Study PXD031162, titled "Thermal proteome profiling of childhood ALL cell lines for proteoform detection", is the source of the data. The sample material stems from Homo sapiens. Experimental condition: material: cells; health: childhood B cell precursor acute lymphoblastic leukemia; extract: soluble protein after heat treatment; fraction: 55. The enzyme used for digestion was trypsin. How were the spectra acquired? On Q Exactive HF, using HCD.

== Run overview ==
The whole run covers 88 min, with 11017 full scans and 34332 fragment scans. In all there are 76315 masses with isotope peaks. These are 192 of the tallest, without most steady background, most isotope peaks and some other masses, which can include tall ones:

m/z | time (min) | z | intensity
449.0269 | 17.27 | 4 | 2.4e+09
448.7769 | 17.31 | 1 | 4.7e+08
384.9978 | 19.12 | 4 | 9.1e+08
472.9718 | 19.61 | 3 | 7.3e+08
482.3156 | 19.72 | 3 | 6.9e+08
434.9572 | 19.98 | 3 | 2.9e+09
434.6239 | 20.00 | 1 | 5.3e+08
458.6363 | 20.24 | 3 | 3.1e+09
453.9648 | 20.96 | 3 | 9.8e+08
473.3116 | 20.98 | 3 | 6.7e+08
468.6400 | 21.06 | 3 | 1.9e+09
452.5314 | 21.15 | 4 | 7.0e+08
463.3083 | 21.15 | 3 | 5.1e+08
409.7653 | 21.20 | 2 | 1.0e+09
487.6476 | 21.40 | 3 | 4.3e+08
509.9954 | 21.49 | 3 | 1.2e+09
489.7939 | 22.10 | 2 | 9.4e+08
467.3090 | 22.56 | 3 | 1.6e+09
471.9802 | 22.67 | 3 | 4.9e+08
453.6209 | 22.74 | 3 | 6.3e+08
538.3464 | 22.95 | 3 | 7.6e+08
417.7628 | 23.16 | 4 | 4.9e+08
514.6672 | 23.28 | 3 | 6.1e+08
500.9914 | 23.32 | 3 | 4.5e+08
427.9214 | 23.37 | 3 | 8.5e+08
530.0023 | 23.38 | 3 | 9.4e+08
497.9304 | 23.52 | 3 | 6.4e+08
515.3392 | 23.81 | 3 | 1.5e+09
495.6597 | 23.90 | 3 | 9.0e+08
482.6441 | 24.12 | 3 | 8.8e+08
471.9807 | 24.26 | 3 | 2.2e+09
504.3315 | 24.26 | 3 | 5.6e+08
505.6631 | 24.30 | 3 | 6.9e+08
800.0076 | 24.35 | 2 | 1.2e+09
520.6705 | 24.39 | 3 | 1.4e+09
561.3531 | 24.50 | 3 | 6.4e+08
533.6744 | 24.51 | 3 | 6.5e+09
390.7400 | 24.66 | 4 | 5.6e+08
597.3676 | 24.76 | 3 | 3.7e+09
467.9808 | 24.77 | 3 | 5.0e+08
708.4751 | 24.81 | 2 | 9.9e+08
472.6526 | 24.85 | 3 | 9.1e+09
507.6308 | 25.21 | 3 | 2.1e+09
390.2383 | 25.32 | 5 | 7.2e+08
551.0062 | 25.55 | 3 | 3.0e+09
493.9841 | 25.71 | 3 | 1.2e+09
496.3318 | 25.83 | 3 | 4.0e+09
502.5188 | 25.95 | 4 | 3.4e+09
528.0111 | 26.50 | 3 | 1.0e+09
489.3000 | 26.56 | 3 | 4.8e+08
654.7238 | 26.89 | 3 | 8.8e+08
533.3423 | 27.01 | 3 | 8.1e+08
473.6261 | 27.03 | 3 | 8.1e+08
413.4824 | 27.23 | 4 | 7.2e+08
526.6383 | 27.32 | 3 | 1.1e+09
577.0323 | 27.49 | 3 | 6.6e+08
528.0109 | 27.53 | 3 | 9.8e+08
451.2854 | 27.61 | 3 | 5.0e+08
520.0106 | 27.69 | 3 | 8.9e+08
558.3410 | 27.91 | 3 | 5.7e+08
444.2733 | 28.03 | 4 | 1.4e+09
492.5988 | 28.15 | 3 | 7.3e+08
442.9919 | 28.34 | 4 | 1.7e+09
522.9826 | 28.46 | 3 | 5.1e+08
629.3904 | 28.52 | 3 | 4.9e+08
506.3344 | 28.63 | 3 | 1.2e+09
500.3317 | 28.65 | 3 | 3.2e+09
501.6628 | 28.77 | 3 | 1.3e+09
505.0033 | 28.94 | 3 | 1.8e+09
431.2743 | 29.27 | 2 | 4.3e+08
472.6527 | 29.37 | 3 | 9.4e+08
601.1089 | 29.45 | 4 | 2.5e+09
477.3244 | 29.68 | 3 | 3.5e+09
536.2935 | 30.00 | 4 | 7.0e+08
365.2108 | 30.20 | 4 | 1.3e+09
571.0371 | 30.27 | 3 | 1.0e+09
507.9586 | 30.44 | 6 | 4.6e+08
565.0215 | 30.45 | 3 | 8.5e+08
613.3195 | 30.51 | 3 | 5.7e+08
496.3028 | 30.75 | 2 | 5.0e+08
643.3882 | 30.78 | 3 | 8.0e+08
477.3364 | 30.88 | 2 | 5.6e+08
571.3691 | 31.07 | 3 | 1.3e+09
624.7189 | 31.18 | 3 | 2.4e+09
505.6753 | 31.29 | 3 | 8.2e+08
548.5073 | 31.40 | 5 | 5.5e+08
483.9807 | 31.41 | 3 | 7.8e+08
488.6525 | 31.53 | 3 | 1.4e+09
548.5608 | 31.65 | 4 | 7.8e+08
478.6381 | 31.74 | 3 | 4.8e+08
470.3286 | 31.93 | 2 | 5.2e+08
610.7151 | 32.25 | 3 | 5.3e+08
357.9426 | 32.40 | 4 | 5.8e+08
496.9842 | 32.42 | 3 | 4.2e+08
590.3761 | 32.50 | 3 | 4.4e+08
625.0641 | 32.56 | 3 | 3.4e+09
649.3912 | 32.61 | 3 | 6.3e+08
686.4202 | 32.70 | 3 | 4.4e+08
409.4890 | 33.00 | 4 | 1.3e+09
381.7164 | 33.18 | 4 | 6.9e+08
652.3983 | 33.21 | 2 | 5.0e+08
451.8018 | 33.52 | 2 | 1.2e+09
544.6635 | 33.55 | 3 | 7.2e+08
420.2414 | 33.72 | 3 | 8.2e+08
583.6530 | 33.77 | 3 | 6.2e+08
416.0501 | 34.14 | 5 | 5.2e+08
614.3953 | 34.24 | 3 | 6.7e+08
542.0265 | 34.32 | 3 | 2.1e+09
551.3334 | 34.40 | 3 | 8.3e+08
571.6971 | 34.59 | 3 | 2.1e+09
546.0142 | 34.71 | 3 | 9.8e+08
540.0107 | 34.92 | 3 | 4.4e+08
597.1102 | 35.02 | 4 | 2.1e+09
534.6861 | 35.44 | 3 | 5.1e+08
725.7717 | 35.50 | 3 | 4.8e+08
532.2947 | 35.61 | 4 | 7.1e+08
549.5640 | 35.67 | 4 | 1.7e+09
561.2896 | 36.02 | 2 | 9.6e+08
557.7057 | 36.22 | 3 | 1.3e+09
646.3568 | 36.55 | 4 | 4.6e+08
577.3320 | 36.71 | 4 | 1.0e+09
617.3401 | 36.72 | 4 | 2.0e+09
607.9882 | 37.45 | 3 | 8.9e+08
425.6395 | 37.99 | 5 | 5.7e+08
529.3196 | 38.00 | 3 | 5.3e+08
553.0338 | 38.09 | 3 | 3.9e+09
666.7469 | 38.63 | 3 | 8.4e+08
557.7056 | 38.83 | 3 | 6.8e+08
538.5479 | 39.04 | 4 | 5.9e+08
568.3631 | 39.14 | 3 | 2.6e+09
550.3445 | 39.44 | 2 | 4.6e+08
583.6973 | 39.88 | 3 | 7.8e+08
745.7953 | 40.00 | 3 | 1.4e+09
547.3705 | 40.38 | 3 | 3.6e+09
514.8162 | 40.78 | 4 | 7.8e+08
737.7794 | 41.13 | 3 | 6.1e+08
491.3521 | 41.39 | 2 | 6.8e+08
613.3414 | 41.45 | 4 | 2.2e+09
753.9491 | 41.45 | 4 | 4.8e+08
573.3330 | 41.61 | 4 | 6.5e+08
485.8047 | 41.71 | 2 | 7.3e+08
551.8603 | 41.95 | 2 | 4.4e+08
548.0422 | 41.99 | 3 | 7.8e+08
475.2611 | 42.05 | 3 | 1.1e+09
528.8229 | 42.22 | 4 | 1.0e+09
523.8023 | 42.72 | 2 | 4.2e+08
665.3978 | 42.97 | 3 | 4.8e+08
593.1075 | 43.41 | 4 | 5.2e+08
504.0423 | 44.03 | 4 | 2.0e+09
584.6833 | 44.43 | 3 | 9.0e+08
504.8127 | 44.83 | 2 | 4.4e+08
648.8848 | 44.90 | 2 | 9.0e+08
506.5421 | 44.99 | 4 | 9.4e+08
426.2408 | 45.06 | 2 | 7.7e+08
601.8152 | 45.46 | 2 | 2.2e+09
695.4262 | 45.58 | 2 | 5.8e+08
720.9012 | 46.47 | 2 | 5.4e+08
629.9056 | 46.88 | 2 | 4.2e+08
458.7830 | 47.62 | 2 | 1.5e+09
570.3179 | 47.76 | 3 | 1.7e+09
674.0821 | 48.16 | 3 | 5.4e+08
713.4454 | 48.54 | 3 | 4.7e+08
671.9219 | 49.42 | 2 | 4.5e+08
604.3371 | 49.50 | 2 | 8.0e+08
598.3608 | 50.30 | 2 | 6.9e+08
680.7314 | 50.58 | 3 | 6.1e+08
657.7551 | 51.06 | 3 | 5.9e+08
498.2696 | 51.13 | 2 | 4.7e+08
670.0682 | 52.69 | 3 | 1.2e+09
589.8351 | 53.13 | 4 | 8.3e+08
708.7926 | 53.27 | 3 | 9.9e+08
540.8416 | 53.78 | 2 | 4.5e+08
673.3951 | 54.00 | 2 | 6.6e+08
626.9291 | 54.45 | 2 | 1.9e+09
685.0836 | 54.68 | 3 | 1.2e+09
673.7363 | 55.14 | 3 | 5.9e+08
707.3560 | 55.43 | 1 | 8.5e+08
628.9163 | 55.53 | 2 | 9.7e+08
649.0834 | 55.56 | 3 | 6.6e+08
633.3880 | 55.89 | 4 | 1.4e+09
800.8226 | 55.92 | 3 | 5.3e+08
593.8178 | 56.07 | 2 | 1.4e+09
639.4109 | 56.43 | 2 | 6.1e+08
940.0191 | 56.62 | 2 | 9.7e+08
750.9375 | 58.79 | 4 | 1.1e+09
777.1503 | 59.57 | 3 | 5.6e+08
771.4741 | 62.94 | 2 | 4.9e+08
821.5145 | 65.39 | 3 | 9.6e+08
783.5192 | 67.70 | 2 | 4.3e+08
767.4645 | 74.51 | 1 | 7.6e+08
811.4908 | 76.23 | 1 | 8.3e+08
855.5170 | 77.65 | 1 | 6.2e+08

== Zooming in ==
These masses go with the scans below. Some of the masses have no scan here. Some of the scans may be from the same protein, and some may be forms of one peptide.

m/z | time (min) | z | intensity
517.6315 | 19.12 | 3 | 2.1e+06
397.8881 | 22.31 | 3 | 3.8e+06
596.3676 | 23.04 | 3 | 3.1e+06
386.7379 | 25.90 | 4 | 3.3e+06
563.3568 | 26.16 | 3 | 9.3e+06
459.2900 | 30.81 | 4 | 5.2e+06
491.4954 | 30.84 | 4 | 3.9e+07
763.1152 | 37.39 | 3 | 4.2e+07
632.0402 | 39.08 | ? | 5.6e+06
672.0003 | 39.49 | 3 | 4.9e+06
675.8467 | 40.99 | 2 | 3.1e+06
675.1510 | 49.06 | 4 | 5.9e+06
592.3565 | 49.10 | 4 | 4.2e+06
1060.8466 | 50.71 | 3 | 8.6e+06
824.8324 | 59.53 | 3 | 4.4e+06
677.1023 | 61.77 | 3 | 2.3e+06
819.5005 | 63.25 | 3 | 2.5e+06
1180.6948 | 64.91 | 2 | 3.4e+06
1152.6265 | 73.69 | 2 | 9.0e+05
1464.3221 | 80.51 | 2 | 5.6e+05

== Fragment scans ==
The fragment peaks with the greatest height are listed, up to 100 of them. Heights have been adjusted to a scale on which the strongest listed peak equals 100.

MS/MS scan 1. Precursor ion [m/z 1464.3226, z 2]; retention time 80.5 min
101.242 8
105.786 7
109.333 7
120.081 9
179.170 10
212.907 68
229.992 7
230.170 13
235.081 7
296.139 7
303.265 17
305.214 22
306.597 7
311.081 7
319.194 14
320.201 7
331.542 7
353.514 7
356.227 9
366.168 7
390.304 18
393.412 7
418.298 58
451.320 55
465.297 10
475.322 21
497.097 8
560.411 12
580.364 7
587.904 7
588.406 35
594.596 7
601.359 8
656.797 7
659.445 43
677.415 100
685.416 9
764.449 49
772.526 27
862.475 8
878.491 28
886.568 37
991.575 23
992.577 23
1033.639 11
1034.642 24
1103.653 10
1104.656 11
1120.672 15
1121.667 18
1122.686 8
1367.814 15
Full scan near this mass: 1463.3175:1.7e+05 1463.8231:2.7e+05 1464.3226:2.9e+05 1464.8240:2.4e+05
Candidates, best first:
- [+304.2071]-LGLALNFSVFYYEILNSPEK[+304.2071] as its M+2 isotope: 99%
From: 14-3-3 protein zeta/delta (YWHAZ, P63104) (or a close relative)
Labelled peaks: 120.081 -> imm F | 305.214 -> tag ion | 390.304 -> a(1) | 418.298 -> b(1) | 451.320 -> y(1) | 475.322 -> b(2) | 560.411 -> a(3) | 580.364 -> y(2) | 588.406 -> b(3) | 659.445 -> b(4) | 677.415 -> y(3) | 764.449 -> y(4) | 772.526 -> b(5) | 878.491 -> y(5) | 886.568 -> b(6) | 991.575 -> y(6) | 992.577 -> y(6) 13C | 1033.639 -> b(7) | 1034.642 -> b(7) 13C | 1103.653 -> b(8)-NH3 | 1104.656 -> y(7) | 1120.672 -> b(8) | 1121.667 -> b(8) 13C

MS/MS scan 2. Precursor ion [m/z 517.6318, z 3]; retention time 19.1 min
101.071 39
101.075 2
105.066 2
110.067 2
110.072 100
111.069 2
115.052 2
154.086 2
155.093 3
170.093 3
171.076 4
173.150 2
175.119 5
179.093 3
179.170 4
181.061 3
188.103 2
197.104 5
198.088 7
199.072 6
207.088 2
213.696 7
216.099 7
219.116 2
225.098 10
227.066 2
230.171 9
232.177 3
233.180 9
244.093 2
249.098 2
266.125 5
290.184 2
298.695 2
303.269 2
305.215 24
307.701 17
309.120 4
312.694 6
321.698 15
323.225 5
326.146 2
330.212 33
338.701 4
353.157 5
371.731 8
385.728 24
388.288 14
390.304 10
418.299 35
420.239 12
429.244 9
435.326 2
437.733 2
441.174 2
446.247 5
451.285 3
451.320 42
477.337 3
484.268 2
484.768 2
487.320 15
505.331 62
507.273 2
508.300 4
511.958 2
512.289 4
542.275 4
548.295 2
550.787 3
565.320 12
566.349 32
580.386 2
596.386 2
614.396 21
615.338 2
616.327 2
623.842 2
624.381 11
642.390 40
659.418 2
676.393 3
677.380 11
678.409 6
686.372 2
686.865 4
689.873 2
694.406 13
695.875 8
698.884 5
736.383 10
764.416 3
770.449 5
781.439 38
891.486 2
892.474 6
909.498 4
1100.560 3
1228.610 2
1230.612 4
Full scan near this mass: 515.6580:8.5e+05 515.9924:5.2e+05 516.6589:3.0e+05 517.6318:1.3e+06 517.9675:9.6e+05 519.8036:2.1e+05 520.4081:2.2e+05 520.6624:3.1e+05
Candidates, best first:
- [+304.2071]-ISHQSQDK[+304.2071]: 99%
From: 14 kDa phosphohistidine phosphatase (PHPT1, Q9NRX4)
Labelled peaks: 101.071 -> imm Q | 110.072 -> imm H | 188.103 -> internal-QS-CO | 197.104 -> internal-SH-CO | 198.088 -> internal-QS-H2O | 207.088 -> internal-SH-H2O | 216.099 -> internal-QS | 225.098 -> internal-SH | 244.093 -> internal-QD | 266.125 -> internal-HQ | 305.215 -> tag ion | 312.694 -> b(3)-H2O++ | 321.698 -> b(3)++ | 338.701 -> y(3)-H2O++ | 353.157 -> internal-SHQ | 385.728 -> b(4)++ | 390.304 -> a(1) | 418.299 -> b(1) | 420.239 -> b(5)-H2O++ | 429.244 -> b(5)++ | 446.247 -> y(5)-H2O++ | 451.320 -> y(1) | 477.337 -> a(2) | 484.268 -> b(6)-H2O++ | 484.768 -> b(6)-H2O++ 13C | 487.320 -> b(2)-H2O | 505.331 -> b(2) | 511.958 -> prec-NH3+++ | 512.289 -> prec-NH3+++ 13C | 542.275 -> b(7)-NH3++ | 550.787 -> b(7)++ | 566.349 -> y(2) | 614.396 -> a(3) | 624.381 -> b(3)-H2O | 642.390 -> b(3) | 676.393 -> y(3)-H2O | 677.380 -> y(3)-NH3 | 694.406 -> y(3) | 764.416 -> y(4)-NH3 | 770.449 -> b(4) | 781.439 -> y(4) | 891.486 -> y(5)-H2O | 892.474 -> y(5)-NH3 | 909.498 -> y(5) | 1100.560 -> b(7)

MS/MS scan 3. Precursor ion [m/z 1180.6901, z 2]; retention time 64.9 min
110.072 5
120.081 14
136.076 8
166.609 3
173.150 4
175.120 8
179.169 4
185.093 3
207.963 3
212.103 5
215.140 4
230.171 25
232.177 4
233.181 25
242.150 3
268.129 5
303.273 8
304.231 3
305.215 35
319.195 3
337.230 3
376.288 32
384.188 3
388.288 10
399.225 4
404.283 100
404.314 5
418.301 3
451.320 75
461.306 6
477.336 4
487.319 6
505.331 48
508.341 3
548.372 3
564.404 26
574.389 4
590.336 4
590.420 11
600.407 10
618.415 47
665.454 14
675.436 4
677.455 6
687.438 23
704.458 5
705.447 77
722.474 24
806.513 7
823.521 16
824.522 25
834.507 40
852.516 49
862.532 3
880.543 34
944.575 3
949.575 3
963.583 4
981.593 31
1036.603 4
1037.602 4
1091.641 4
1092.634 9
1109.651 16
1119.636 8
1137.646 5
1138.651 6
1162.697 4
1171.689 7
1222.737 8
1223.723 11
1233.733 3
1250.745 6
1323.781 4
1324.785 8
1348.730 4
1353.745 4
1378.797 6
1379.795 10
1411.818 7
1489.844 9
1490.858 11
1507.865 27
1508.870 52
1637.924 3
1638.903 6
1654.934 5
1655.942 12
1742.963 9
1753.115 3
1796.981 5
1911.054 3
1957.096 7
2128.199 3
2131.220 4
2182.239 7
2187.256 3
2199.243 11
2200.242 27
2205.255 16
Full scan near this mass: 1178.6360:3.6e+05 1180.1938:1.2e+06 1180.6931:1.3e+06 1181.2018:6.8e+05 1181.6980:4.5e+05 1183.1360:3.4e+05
Candidates, best first:
- [+304.2071]-VTLSFPSTLQTGTGTLK[+304.2071] as its M+1 isotope: 90%
From: Puromycin-sensitive aminopeptidase (NPEPPS, P55786) (or a close relative)
Labelled peaks: 120.081 -> imm F | 185.093 -> internal-PS | 215.140 -> internal-TL | 242.150 -> internal-LQ | 305.215 -> tag ion | 376.288 -> a(1) | 399.225 -> internal-PSTL | 404.283 -> b(1) | 451.320 -> y(1) | 477.336 -> a(2) | 487.319 -> b(2)-H2O | 505.331 -> b(2) | 564.404 -> y(2) | 590.420 -> a(3) | 600.407 -> b(3)-H2O | 618.415 -> b(3) | 665.454 -> y(3) | 677.455 -> a(4) | 687.438 -> b(4)-H2O | 704.458 -> y(4)-H2O | 705.447 -> b(4) | 722.474 -> y(4) | 823.521 -> y(5) | 824.522 -> a(5) | 834.507 -> b(5)-H2O | 852.516 -> b(5) | 862.532 -> y(6)-H2O | 880.543 -> y(6) | 949.575 -> b(6) | 963.583 -> y(7)-H2O | 981.593 -> y(7) | 1036.603 -> b(7) | 1037.602 -> b(7) 13C | 1091.641 -> y(8)-H2O | 1092.634 -> y(8)-NH3 | 1109.651 -> y(8) | 1119.636 -> b(8)-H2O | 1137.646 -> b(8) | 1138.651 -> b(8) 13C | 1171.689 -> prec-NH3++ | 1222.737 -> y(9) | 1323.781 -> y(10) | 1324.785 -> y(10) 13C | 1378.797 -> b(10) | 1379.795 -> b(10) 13C | 1489.844 -> y(12)-H2O | 1490.858 -> y(12)-H2O 13C | 1507.865 -> y(12) | 1508.870 -> y(12) 13C | 1654.934 -> y(13) | 1655.942 -> y(13) 13C

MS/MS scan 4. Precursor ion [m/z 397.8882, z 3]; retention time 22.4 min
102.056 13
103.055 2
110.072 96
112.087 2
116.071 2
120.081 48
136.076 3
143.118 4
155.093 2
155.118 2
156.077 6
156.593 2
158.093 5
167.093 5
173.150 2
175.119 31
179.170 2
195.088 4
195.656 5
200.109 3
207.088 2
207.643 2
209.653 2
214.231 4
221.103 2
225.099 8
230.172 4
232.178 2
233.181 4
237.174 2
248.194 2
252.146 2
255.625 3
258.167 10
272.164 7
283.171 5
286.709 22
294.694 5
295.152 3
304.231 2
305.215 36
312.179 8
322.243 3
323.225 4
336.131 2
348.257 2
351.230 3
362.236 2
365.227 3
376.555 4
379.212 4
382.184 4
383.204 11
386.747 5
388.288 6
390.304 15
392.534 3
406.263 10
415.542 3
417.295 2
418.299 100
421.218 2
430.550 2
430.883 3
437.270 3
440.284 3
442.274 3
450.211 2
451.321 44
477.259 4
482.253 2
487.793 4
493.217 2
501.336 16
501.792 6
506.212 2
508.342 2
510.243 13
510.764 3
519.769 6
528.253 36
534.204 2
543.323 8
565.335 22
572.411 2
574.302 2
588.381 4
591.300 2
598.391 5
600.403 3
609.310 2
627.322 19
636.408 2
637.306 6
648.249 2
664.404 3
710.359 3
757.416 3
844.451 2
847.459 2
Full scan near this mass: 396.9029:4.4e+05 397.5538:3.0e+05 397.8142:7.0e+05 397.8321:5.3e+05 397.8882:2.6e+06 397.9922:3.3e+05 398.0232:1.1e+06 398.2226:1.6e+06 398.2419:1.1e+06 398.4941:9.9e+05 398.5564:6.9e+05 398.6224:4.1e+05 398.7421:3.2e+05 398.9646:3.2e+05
Candidates, best first:
- [+304.2071]-LM[+15.9949]VESHR: 99%
From: Galactokinase (GALK1, P51570)
Labelled peaks: 102.056 -> imm E | 110.072 -> imm H | 112.087 -> imm R-NH3 | 156.593 -> y(2)++ | 158.093 -> y(1)-NH3 | 175.119 -> y(1) | 200.109 -> y(3)++ | 207.088 -> internal-SH-H2O | 225.099 -> internal-SH | 255.625 -> y(4)-H2O++ | 295.152 -> y(2)-NH3 | 305.215 -> tag ion | 312.179 -> y(2) | 376.555 -> prec-CH4SO+++ | 382.184 -> y(3)-NH3 | 390.304 -> a(1) | 418.299 -> b(1) | 501.336 -> b(2)-CH4SO | 510.243 -> y(4)-H2O | 528.253 -> y(4) | 565.335 -> b(2) | 600.403 -> b(3)-CH4SO | 609.310 -> y(5)-H2O | 627.322 -> y(5) | 636.408 -> a(3) | 664.404 -> b(3) | 710.359 -> y(6)-CH4SO

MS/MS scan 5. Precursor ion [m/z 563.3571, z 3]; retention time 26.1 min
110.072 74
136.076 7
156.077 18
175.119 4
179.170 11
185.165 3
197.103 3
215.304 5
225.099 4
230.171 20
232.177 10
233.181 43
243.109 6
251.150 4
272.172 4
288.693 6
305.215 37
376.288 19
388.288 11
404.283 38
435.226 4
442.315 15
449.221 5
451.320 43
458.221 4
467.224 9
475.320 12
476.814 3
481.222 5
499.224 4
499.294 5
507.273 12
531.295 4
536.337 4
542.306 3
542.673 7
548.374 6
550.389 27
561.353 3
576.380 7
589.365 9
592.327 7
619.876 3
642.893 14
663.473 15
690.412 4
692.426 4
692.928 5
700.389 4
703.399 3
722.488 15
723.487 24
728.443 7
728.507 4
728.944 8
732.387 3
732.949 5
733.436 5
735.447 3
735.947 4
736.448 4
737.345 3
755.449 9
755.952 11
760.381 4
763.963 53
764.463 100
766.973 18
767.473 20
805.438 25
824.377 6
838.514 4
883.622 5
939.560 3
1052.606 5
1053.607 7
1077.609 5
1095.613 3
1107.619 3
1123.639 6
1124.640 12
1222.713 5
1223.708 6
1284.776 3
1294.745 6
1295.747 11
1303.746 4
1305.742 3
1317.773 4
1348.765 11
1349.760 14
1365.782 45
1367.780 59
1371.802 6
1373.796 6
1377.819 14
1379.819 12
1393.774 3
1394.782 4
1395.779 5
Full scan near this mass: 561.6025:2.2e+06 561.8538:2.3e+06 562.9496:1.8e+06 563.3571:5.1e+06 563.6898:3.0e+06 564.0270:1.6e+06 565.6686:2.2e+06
Candidates, best first:
- [+304.2071]-VANTDK[+304.2071]K[+304.2071]: 98%
From: Transaldolase (TALDO1, P37837)
Labelled peaks: 305.215 -> tag ion | 376.288 -> a(1) | 404.283 -> b(1) | 442.315 -> y(2)++ | 451.320 -> y(1) | 475.320 -> b(2) | 589.365 -> b(3) | 642.893 -> y(6)++ | 690.412 -> b(4) | 805.438 -> b(5) | 883.622 -> y(2) | 1284.776 -> y(6)

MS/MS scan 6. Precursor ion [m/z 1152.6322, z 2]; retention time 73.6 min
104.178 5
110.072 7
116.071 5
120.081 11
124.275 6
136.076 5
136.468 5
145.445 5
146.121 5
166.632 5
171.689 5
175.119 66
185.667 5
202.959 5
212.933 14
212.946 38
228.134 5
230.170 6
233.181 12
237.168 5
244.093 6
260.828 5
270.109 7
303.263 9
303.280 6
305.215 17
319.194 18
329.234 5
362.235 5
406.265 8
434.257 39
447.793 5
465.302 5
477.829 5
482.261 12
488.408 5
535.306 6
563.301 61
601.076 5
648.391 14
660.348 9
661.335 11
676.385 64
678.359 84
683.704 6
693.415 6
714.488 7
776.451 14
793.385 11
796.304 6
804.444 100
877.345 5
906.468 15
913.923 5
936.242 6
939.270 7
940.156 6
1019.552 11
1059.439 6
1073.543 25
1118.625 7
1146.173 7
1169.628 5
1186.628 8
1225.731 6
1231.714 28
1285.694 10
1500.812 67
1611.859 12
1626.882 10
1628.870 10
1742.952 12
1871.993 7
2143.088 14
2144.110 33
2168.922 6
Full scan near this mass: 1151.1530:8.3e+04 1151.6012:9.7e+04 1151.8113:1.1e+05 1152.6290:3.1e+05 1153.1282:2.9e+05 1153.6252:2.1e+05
Candidates, best first:
- [+304.2071]-EEIQPGDIVIIDQFIDR: 99%
From: S-methyl-5'-thioadenosine phosphorylase (MTAP, Q13126)
Labelled peaks: 120.081 -> imm F | 175.119 -> y(1) | 244.093 -> internal-DQ | 270.109 -> internal-PGD | 305.215 -> tag ion | 406.265 -> a(1) | 434.257 -> b(1) | 482.261 -> internal-PGDIV | 535.306 -> a(2) | 563.301 -> b(2) | 648.391 -> a(3) | 660.348 -> y(5)-H2O | 661.335 -> y(5)-NH3 | 676.385 -> b(3) | 678.359 -> y(5) | 776.451 -> a(4) | 793.385 -> y(6) | 804.444 -> b(4) | 906.468 -> y(7) | 1019.552 -> y(8) | 1073.543 -> b(7) | 1118.625 -> y(9) | 1186.628 -> b(8) | 1231.714 -> y(10) | 1285.694 -> b(9) | 1500.812 -> y(13) | 1626.882 -> b(12) | 1628.870 -> y(14)

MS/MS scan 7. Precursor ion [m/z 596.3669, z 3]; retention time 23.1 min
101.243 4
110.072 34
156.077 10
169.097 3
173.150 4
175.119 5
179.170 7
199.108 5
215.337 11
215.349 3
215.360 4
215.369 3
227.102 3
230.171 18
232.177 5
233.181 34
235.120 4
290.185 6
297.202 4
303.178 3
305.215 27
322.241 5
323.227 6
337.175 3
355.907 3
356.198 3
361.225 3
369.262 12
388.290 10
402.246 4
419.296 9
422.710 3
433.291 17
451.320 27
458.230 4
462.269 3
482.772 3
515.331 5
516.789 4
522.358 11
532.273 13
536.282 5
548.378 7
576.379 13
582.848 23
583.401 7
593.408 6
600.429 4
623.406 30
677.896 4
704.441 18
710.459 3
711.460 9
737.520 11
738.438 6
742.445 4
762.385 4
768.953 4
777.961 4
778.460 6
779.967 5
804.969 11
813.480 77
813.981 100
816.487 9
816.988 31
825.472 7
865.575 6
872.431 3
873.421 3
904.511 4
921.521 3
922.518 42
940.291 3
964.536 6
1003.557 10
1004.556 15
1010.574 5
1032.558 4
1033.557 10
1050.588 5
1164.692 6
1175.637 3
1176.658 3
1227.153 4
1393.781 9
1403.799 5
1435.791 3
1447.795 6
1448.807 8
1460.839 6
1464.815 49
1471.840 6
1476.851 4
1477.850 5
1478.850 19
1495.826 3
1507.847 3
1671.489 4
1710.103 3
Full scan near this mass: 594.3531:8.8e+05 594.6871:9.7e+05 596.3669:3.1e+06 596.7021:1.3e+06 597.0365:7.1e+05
Candidates, best first:
- [+304.2071]-K[+304.2071]QPSDTAK[+304.2071]: 99%
From: Retroelement silencing factor 1 (RESF1, Q9HCM1)
Labelled peaks: 305.215 -> tag ion | 369.262 -> b(1)++ | 433.291 -> b(2)++ | 451.320 -> y(1) | 516.789 -> y(7)-H2O++ | 522.358 -> y(2) | 582.848 -> b(5)++ | 623.406 -> y(3) | 737.520 -> b(1) | 738.438 -> y(4) | 825.472 -> y(5) | 865.575 -> b(2) | 904.511 -> y(6)-H2O | 922.518 -> y(6) | 1032.558 -> y(7)-H2O | 1033.557 -> y(7)-NH3 | 1164.692 -> b(5)

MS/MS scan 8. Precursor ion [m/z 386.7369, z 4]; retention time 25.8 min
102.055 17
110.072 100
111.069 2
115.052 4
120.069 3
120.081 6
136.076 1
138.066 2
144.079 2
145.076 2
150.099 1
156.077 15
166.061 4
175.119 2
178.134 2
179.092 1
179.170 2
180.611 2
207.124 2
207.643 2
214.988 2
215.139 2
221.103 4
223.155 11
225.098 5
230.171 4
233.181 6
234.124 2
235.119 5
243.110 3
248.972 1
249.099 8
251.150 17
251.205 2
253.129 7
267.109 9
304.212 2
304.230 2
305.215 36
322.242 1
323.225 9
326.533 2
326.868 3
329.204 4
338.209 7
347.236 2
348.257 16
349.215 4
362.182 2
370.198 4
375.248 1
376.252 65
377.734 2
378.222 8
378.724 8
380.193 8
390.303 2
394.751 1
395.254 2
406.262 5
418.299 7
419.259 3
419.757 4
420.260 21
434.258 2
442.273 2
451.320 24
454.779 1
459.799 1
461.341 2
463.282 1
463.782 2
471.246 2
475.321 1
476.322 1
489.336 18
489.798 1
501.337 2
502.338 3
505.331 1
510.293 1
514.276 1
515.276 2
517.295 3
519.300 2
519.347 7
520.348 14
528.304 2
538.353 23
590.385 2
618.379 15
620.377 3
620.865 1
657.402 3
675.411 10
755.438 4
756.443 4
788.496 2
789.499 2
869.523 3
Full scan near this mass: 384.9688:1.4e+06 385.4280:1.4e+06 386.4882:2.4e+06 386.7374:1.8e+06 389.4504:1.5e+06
Candidates, best first: not identified

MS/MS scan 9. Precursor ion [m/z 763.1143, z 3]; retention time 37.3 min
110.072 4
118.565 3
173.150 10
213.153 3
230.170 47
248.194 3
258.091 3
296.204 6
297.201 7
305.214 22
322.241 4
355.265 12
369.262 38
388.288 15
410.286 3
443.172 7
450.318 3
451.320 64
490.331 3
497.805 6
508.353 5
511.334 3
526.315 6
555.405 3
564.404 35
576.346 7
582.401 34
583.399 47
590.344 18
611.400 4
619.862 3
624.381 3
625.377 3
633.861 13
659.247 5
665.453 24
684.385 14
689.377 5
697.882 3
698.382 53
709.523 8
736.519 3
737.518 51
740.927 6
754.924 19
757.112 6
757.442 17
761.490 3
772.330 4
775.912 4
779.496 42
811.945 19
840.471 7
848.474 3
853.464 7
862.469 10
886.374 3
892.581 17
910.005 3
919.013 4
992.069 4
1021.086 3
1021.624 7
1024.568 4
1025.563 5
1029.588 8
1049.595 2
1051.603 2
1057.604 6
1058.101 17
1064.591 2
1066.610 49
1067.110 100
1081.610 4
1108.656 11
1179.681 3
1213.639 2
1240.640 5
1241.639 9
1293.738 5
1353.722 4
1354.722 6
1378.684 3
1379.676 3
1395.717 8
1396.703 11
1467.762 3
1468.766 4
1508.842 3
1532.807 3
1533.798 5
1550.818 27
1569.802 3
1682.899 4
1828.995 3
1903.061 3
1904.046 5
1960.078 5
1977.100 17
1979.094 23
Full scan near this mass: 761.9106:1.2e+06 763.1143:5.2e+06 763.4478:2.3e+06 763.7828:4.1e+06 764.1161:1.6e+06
Candidates, best first:
- [+304.2071]-K[+304.2071]PC[+57.0215]GQSEINTLK[+304.2071]: 99%
From: Proline-serine-threonine phosphatase-interacting protein 2 (PSTPIP2, Q9H939)
Labelled peaks: 258.091 -> internal-PC[+57.0215] | 305.214 -> tag ion | 369.262 -> b(1)++ | 443.172 -> internal-PC[+57.0215]GQ | 451.320 -> y(1) | 497.805 -> b(3)++ | 526.315 -> b(4)++ | 564.404 -> y(2) | 590.344 -> b(5)++ | 633.861 -> b(6)++ | 659.247 -> internal-PC[+57.0215]GQSE | 665.453 -> y(3) | 689.377 -> b(7)-H2O++ | 698.382 -> b(7)++ | 709.523 -> a(1) | 737.518 -> b(1) | 754.924 -> b(8)++ | 757.112 -> prec-H2O+++ | 757.442 -> prec-NH3+++ | 761.490 -> y(4)-H2O | 775.912 -> y(11)++ | 779.496 -> y(4) | 811.945 -> b(9)++ | 853.464 -> b(10)-H2O++ | 862.469 -> b(10)++ | 892.581 -> y(5) | 910.005 -> b(11)-H2O++ | 919.013 -> b(11)++ | 1021.624 -> y(6) | 1108.656 -> y(7) | 1179.681 -> b(5) | 1293.738 -> y(9) | 1508.842 -> b(8) | 1532.807 -> y(11)-H2O | 1533.798 -> y(11)-NH3 | 1550.818 -> y(11)

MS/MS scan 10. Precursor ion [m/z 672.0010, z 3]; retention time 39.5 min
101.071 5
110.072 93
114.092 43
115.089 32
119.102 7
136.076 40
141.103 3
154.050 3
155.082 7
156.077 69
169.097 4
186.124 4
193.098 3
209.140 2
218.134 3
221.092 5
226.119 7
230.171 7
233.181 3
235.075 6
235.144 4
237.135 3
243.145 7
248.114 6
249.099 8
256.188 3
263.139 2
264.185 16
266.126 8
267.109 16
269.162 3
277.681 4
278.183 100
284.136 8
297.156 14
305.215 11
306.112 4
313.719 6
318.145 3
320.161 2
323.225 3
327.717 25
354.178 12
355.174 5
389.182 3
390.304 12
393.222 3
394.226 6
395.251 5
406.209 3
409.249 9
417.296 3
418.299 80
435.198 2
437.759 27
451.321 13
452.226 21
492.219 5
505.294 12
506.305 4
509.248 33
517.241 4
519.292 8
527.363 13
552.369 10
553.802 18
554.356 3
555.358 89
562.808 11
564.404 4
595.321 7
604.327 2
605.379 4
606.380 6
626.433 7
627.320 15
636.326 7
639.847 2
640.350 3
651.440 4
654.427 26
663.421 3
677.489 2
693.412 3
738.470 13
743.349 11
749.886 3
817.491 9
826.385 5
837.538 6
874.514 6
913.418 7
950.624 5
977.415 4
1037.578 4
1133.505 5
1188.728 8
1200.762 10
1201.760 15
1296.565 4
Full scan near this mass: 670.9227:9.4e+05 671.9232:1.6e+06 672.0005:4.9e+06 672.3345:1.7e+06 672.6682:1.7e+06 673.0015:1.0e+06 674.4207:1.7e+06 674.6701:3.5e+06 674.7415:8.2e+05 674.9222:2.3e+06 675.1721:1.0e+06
Candidates, best first:
- [+304.2071]-IHVYGYSM[+15.9949]AYGPAQH: 99%
From: 14 kDa phosphohistidine phosphatase (PHPT1, Q9NRX4)
Labelled peaks: 101.071 -> imm Q | 110.072 -> imm H | 136.076 -> imm Y | 141.103 -> internal-PA-CO | 155.082 -> internal-GP | 156.077 -> y(1) | 169.097 -> internal-PA | 193.098 -> internal-YG-CO | 209.140 -> internal-HV-CO | 221.092 -> internal-YG | 226.119 -> internal-GPA | 235.075 -> internal-SM[+15.9949] | 235.144 -> internal-VY-CO | 237.135 -> internal-HV | 263.139 -> internal-VY | 266.126 -> y(2)-H2O | 267.109 -> y(2)-NH3 | 278.183 -> b(2)++ | 284.136 -> y(2) | 297.156 -> internal-PAQ | 305.215 -> tag ion | 306.112 -> internal-SM[+15.9949]A | 318.145 -> internal-YGP | 320.161 -> internal-VYG | 327.717 -> b(3)++ | 354.178 -> internal-GPAQ | 355.174 -> y(3) | 389.182 -> internal-AYGP | 390.304 -> a(1) | 409.249 -> b(4)++ | 418.299 -> b(1) | 435.198 -> y(4)-NH3 | 437.759 -> b(5)++ | 452.226 -> y(4) | 492.219 -> y(5)-NH3 | 509.248 -> y(5) | 519.292 -> b(6)++ | 527.363 -> a(2) | 553.802 -> b(7)-H2O++ | 555.358 -> b(2) | 562.808 -> b(7)++ | 626.433 -> a(3) | 627.320 -> b(8)-H2O++ | 636.326 -> b(8)++ | 654.427 -> b(3) | 743.349 -> y(7) | 817.491 -> b(4) | 826.385 -> y(8)-CH4SO | 874.514 -> b(5) | 913.418 -> y(9)-CH4SO | 977.415 -> y(9) | 1037.578 -> b(6) | 1133.505 -> y(11)-CH4SO | 1296.565 -> y(12)-CH4SO

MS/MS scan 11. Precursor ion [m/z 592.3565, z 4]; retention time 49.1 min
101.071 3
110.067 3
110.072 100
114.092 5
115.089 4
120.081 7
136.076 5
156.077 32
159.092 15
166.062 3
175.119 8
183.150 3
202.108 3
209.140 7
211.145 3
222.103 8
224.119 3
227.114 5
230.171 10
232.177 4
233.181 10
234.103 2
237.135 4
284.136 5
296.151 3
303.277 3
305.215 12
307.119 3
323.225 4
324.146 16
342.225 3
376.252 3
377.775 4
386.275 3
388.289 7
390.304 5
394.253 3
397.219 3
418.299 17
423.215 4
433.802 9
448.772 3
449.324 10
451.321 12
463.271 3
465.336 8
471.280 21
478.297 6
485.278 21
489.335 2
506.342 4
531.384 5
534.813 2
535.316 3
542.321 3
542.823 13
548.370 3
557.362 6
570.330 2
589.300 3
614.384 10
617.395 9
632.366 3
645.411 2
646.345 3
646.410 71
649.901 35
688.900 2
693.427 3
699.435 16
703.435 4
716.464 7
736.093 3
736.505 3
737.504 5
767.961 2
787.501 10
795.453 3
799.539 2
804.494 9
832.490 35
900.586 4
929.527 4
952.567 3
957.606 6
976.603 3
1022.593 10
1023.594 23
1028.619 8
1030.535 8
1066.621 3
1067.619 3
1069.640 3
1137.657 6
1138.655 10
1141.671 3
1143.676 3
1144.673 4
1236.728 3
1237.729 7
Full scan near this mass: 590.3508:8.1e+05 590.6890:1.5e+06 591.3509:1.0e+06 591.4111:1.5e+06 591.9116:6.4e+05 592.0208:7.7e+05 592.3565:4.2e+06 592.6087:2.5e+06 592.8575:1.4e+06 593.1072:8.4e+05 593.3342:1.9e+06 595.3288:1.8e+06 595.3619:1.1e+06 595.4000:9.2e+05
Candidates, best first: none found

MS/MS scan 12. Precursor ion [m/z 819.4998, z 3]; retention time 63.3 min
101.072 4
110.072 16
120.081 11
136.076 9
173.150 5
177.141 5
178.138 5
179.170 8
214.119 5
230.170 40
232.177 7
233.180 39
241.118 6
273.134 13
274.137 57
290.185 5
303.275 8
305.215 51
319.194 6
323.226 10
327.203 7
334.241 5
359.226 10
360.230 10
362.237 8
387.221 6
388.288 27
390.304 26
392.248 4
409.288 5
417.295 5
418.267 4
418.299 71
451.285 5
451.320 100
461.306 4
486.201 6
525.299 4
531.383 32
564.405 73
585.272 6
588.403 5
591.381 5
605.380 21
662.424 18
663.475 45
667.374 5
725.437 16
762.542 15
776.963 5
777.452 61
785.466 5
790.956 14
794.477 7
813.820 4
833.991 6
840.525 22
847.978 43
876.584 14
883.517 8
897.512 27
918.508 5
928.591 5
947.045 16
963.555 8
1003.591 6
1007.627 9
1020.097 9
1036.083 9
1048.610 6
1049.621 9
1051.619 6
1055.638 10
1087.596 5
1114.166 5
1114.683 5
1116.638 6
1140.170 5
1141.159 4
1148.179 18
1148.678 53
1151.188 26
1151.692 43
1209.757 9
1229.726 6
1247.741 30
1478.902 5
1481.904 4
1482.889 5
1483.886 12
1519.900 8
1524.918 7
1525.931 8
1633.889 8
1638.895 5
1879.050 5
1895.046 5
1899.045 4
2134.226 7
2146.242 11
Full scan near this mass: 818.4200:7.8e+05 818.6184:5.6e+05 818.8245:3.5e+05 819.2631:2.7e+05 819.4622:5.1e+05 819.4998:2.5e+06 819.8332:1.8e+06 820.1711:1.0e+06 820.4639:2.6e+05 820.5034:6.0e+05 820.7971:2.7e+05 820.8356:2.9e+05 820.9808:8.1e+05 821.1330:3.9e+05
Candidates, best first:
- [+304.2071]-ILMDK[+304.2071]PE[+14.0157]MNVVLK[+304.2071]: 90%
From: Puromycin-sensitive aminopeptidase (NPEPPS, P55786)
Labelled peaks: 214.119 -> internal-NV | 241.118 -> internal-PE[+14.0157] | 305.215 -> tag ion | 390.304 -> a(1) | 418.299 -> b(1) | 451.320 -> y(1) | 486.201 -> internal-PE[+14.0157]MN | 531.383 -> b(2) | 564.405 -> y(2) | 585.272 -> internal-PE[+14.0157]MNV | 605.380 -> b(5)++ | 662.424 -> b(3) | 663.475 -> y(3) | 725.437 -> b(7)++ | 762.542 -> y(4) | 777.452 -> b(4) | 790.956 -> b(8)++ | 813.820 -> prec-NH3+++ | 840.525 -> y(9)++ | 847.978 -> b(9)++ | 876.584 -> y(5) | 897.512 -> b(10)++ | 947.045 -> b(11)++ | 963.555 -> y(11)++ | 1003.591 -> b(12)++ | 1007.627 -> y(6) | 1020.097 -> y(12)++ | 1209.757 -> b(5) | 1229.726 -> y(8)-H2O | 1247.741 -> y(8)

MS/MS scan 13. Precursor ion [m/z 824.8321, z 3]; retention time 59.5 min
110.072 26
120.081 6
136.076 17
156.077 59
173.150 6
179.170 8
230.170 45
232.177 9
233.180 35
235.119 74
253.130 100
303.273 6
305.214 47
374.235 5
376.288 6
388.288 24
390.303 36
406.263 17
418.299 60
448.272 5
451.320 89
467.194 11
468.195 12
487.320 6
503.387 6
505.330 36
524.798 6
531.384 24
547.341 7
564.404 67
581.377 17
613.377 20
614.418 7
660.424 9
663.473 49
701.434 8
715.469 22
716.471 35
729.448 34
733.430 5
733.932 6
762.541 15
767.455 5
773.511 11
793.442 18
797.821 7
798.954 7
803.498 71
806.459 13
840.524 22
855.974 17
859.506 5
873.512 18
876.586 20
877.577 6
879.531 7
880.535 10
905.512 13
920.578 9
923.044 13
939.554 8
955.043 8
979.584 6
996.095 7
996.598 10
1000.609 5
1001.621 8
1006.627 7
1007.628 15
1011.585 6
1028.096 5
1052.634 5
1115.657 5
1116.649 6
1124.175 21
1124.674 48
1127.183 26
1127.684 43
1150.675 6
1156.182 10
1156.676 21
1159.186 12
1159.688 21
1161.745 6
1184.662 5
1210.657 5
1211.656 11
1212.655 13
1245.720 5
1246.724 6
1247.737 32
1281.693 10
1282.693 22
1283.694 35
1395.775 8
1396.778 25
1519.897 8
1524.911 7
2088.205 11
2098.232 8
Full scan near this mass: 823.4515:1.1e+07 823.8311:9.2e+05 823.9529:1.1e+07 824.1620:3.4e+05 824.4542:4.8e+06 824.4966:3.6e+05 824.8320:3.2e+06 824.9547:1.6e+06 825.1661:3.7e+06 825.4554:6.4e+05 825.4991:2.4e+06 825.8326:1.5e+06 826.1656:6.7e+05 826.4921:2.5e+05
Compared with scan 12, the neutral mass is about 16.00 Da heavier. Recurring here: scan 12's y(1), y(2), y(3), y(4), y(5), y(6), y(8) and y(9)++. Shifted by that mass, divided by the ion's charge: scan 12's b(4) to 793.442, b(5)++ to 613.377, b(7)++ to 733.430, b(8)++ to 798.954, b(9)++ to 855.974.
Candidates, best first:
- [+304.2071]-ILM[+15.9949]DK[+304.2071]PE[+14.0157]MNVVLK[+304.2071]: 90%
From: Puromycin-sensitive aminopeptidase (NPEPPS, P55786)
Labelled peaks: 305.214 -> tag ion | 390.303 -> a(1) | 418.299 -> b(1) | 451.320 -> y(1) | 503.387 -> a(2) | 531.384 -> b(2) | 564.404 -> y(2) | 613.377 -> b(5)++ | 614.418 -> b(3)-CH4SO | 663.473 -> y(3) | 729.448 -> b(4)-CH4SO | 733.430 -> b(7)++ | 733.932 -> b(7)++ 13C | 762.541 -> y(4) | 793.442 -> b(4) | 798.954 -> b(8)++ | 803.498 -> prec-CH4SO+++ | 840.524 -> y(9)++ | 855.974 -> b(9)++ | 876.586 -> y(5) | 905.512 -> b(10)++ | 955.043 -> b(11)++ | 996.095 -> y(12)-CH4SO++ | 996.598 -> y(12)-CH4SO++ 13C | 1007.628 -> y(6) | 1011.585 -> b(12)++ | 1028.096 -> y(12)++ | 1150.675 -> y(7) | 1161.745 -> b(5)-CH4SO | 1247.737 -> y(8)

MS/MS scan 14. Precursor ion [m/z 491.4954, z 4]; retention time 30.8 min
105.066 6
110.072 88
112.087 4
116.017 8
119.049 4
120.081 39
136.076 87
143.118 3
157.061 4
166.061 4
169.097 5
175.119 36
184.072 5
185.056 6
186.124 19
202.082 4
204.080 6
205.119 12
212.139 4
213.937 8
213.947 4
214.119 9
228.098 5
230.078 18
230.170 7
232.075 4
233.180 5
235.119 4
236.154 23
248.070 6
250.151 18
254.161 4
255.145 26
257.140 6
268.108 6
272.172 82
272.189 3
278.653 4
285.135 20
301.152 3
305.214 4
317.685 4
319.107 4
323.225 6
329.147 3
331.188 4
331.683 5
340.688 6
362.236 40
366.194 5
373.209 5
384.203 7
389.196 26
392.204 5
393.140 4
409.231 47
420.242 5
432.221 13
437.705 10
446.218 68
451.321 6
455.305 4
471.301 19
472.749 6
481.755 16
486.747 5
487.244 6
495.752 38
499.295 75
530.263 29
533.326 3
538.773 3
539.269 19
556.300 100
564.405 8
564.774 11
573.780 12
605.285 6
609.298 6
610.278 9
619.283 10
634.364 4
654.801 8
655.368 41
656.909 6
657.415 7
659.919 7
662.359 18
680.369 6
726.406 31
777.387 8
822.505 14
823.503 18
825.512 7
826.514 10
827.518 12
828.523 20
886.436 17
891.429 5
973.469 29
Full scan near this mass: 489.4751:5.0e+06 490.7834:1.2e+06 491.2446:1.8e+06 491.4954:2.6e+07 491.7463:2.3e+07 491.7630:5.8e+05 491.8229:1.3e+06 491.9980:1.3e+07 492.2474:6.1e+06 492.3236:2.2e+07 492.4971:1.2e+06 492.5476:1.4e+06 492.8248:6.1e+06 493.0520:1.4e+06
Candidates, best first:
- [+304.2071]-GHYN[+0.9840]NVSC[+57.0215]AVFHPR: 98%
From: Coatomer subunit alpha (COPA, P53621)
Labelled peaks: 110.072 -> imm H | 112.087 -> imm R-NH3 | 120.081 -> imm F | 136.076 -> imm Y | 175.119 -> y(1) | 186.124 -> internal-NV-CO | 202.082 -> internal-N[+0.9840]N-CO | 204.080 -> internal-C[+57.0215]A-CO | 205.119 -> y(3)++ | 214.119 -> internal-NV | 230.078 -> internal-N[+0.9840]N | 232.075 -> internal-C[+57.0215]A | 235.119 -> internal-HP | 248.070 -> internal-SC[+57.0215] | 250.151 -> b(2)++ | 254.161 -> y(2)-H2O | 255.145 -> y(2)-NH3 | 257.140 -> internal-FH-CO | 272.172 -> y(2) | 278.653 -> y(4)++ | 285.135 -> internal-FH | 301.152 -> internal-NVS | 305.214 -> tag ion | 319.107 -> internal-SC[+57.0215]A | 329.147 -> internal-N[+0.9840]NV | 331.683 -> b(3)++ | 362.236 -> b(1) | 384.203 -> internal-VFH | 389.196 -> b(4)++ | 392.204 -> y(3)-NH3 | 393.140 -> internal-YN[+0.9840]N | 409.231 -> y(3) | 437.705 -> b(5)-NH3++ | 446.218 -> b(5)++ | 471.301 -> a(2) | 486.747 -> b(6)-H2O++ | 487.244 -> b(6)-H2O++ 13C | 495.752 -> b(6)++ | 499.295 -> b(2) | 530.263 -> b(7)-H2O++ | 539.269 -> b(7)++ | 556.300 -> y(4) | 610.278 -> b(8)-H2O++ | 619.283 -> b(8)++ | 634.364 -> a(3) | 654.801 -> b(9)++ | 655.368 -> y(5) | 662.359 -> b(3) | 726.406 -> y(6) | 777.387 -> b(4) | 886.436 -> y(7) | 891.429 -> b(5) | 973.469 -> y(8)

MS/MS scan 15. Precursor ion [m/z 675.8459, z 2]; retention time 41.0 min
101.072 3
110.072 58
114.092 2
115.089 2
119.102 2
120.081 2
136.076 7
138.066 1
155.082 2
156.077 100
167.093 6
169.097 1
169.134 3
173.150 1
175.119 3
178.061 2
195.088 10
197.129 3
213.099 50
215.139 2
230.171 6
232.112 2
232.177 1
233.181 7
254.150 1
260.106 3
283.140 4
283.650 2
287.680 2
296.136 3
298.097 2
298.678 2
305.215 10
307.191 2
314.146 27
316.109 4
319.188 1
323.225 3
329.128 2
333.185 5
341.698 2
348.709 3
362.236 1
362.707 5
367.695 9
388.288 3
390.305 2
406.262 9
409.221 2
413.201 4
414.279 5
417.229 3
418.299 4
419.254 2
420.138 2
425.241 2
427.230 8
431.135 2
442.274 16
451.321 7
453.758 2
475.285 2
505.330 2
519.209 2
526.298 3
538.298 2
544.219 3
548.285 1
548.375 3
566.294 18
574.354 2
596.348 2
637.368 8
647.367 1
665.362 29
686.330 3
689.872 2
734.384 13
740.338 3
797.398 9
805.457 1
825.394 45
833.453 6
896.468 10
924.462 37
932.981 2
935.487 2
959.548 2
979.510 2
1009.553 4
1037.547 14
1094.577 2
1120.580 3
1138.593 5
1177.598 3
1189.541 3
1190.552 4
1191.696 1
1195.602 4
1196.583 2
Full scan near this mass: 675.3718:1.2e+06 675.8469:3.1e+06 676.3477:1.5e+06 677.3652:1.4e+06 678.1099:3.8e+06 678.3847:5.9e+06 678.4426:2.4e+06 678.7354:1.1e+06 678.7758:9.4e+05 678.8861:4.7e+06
Candidates, best first:
- [+304.2071]-TC[+57.0215]VC[+57.0215]VLTGH: 99%
From: Coatomer subunit alpha (COPA, P53621)
Labelled peaks: 110.072 -> imm H | 138.066 -> y(1)-H2O | 156.077 -> y(1) | 195.088 -> y(2)-H2O | 197.129 -> internal-LT-H2O | 213.099 -> y(2) | 215.139 -> internal-LT | 232.112 -> internal-C[+57.0215]V-CO | 260.106 -> internal-C[+57.0215]V | 296.136 -> y(3)-H2O | 305.215 -> tag ion | 314.146 -> y(3) | 406.262 -> b(1) | 409.221 -> y(4)-H2O | 420.138 -> internal-C[+57.0215]VC[+57.0215] | 427.230 -> y(4) | 519.209 -> internal-C[+57.0215]VC[+57.0215]V | 526.298 -> y(5) | 538.298 -> a(2) | 548.285 -> b(2)-H2O | 566.294 -> b(2) | 637.368 -> a(3) | 665.362 -> b(3) | 686.330 -> y(6) | 797.398 -> a(4) | 825.394 -> b(4) | 896.468 -> a(5) | 924.462 -> b(5) | 1009.553 -> a(6) | 1037.547 -> b(6) | 1120.580 -> b(7)-H2O | 1138.593 -> b(7) | 1177.598 -> b(8)-H2O

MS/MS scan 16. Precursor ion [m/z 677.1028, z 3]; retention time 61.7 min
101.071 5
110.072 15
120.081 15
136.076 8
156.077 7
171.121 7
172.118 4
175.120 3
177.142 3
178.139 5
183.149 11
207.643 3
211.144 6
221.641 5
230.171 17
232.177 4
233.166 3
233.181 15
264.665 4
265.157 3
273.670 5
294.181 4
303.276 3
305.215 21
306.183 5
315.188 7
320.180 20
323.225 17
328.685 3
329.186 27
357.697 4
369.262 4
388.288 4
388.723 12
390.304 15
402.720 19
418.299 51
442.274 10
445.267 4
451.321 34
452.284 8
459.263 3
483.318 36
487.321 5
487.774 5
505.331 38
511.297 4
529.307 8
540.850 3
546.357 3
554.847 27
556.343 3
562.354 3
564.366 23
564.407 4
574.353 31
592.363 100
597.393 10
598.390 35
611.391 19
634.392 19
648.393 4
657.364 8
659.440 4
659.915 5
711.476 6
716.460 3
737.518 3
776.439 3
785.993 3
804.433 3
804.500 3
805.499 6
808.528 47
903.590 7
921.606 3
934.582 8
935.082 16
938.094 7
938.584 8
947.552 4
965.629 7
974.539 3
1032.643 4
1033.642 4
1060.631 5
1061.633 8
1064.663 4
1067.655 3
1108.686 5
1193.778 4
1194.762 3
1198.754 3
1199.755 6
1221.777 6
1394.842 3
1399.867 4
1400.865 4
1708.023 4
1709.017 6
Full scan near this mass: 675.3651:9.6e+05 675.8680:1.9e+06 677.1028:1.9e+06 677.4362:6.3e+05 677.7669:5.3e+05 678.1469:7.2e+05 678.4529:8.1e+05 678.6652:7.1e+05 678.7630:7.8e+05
Candidates, best first:
- [+304.2071]-K[+304.2071]LDE[+14.0157]LPIFK[+304.2071]: 90%
From: Histone-lysine N-methyltransferase SETD2 (SETD2, Q9BYW2)
Labelled peaks: 120.081 -> imm F | 305.215 -> tag ion | 369.262 -> b(1)++ | 451.321 -> y(1) | 483.318 -> b(3)++ | 554.847 -> b(4)++ | 598.390 -> y(2) | 611.391 -> b(5)++ | 659.915 -> b(6)++ | 711.476 -> y(3) | 716.460 -> b(7)++ | 737.518 -> b(1) | 808.528 -> y(4) | 921.606 -> y(5) | 965.629 -> b(3) | 1064.663 -> y(6) | 1108.686 -> b(4) | 1193.778 -> a(5) | 1221.777 -> b(5)

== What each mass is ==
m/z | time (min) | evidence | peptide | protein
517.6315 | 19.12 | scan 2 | [+304.2071]-ISHQSQDK[+304.2071] | PHPT1
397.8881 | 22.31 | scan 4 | [+304.2071]-LM[+15.9949]VESHR | GALK1
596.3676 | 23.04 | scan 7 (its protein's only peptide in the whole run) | [+304.2071]-K[+304.2071]QPSDTAK[+304.2071] | RESF1 (rests on one peptide)
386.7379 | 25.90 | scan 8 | no label | -
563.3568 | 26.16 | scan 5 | [+304.2071]-VANTDK[+304.2071]K[+304.2071] | TALDO1
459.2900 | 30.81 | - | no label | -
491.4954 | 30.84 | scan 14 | [+304.2071]-GHYN[+0.9840]NVSC[+57.0215]AVFHPR | COPA
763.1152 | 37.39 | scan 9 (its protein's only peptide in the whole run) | [+304.2071]-K[+304.2071]PC[+57.0215]GQSEINTLK[+304.2071] | PSTPIP2 (rests on one peptide)
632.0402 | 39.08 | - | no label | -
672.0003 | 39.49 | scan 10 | [+304.2071]-IHVYGYSM[+15.9949]AYGPAQH | PHPT1
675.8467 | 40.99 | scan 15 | [+304.2071]-TC[+57.0215]VC[+57.0215]VLTGH | COPA
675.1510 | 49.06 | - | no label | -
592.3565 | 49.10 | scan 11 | no label | -
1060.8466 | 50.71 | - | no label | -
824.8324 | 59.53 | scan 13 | [+304.2071]-ILM[+15.9949]DK[+304.2071]PE[+14.0157]MNVVLK[+304.2071] | NPEPPS
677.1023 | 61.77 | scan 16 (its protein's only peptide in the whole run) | [+304.2071]-K[+304.2071]LDE[+14.0157]LPIFK[+304.2071] | SETD2 (rests on one peptide)
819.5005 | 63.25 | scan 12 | [+304.2071]-ILMDK[+304.2071]PE[+14.0157]MNVVLK[+304.2071] | NPEPPS
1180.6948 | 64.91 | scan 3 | [+304.2071]-VTLSFPSTLQTGTGTLK[+304.2071] as its M+1 isotope | NPEPPS (or a close relative)
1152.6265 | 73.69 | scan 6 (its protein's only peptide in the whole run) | [+304.2071]-EEIQPGDIVIIDQFIDR | MTAP (rests on one peptide)
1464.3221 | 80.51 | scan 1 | [+304.2071]-LGLALNFSVFYYEILNSPEK[+304.2071] as its M+2 isotope | YWHAZ (or a close relative)

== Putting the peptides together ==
- Scans 2 and 10: 2 peptides of 14 kDa phosphohistidine phosphatase (PHPT1, Q9NRX4). These scans cover residues 79-86 and 88-102 of its 125 residues.
- Scans 3, 12 and 13: 2 peptides of Puromycin-sensitive aminopeptidase (NPEPPS, P55786). These scans cover residues 129-145 and 559-571 of its 919 residues. 1 of the peptides could also come from a close relative.
- Scans 14 and 15: 2 peptides of Coatomer subunit alpha (COPA, P53621). These scans cover residues 126-134 and 247-260 of its 1224 residues.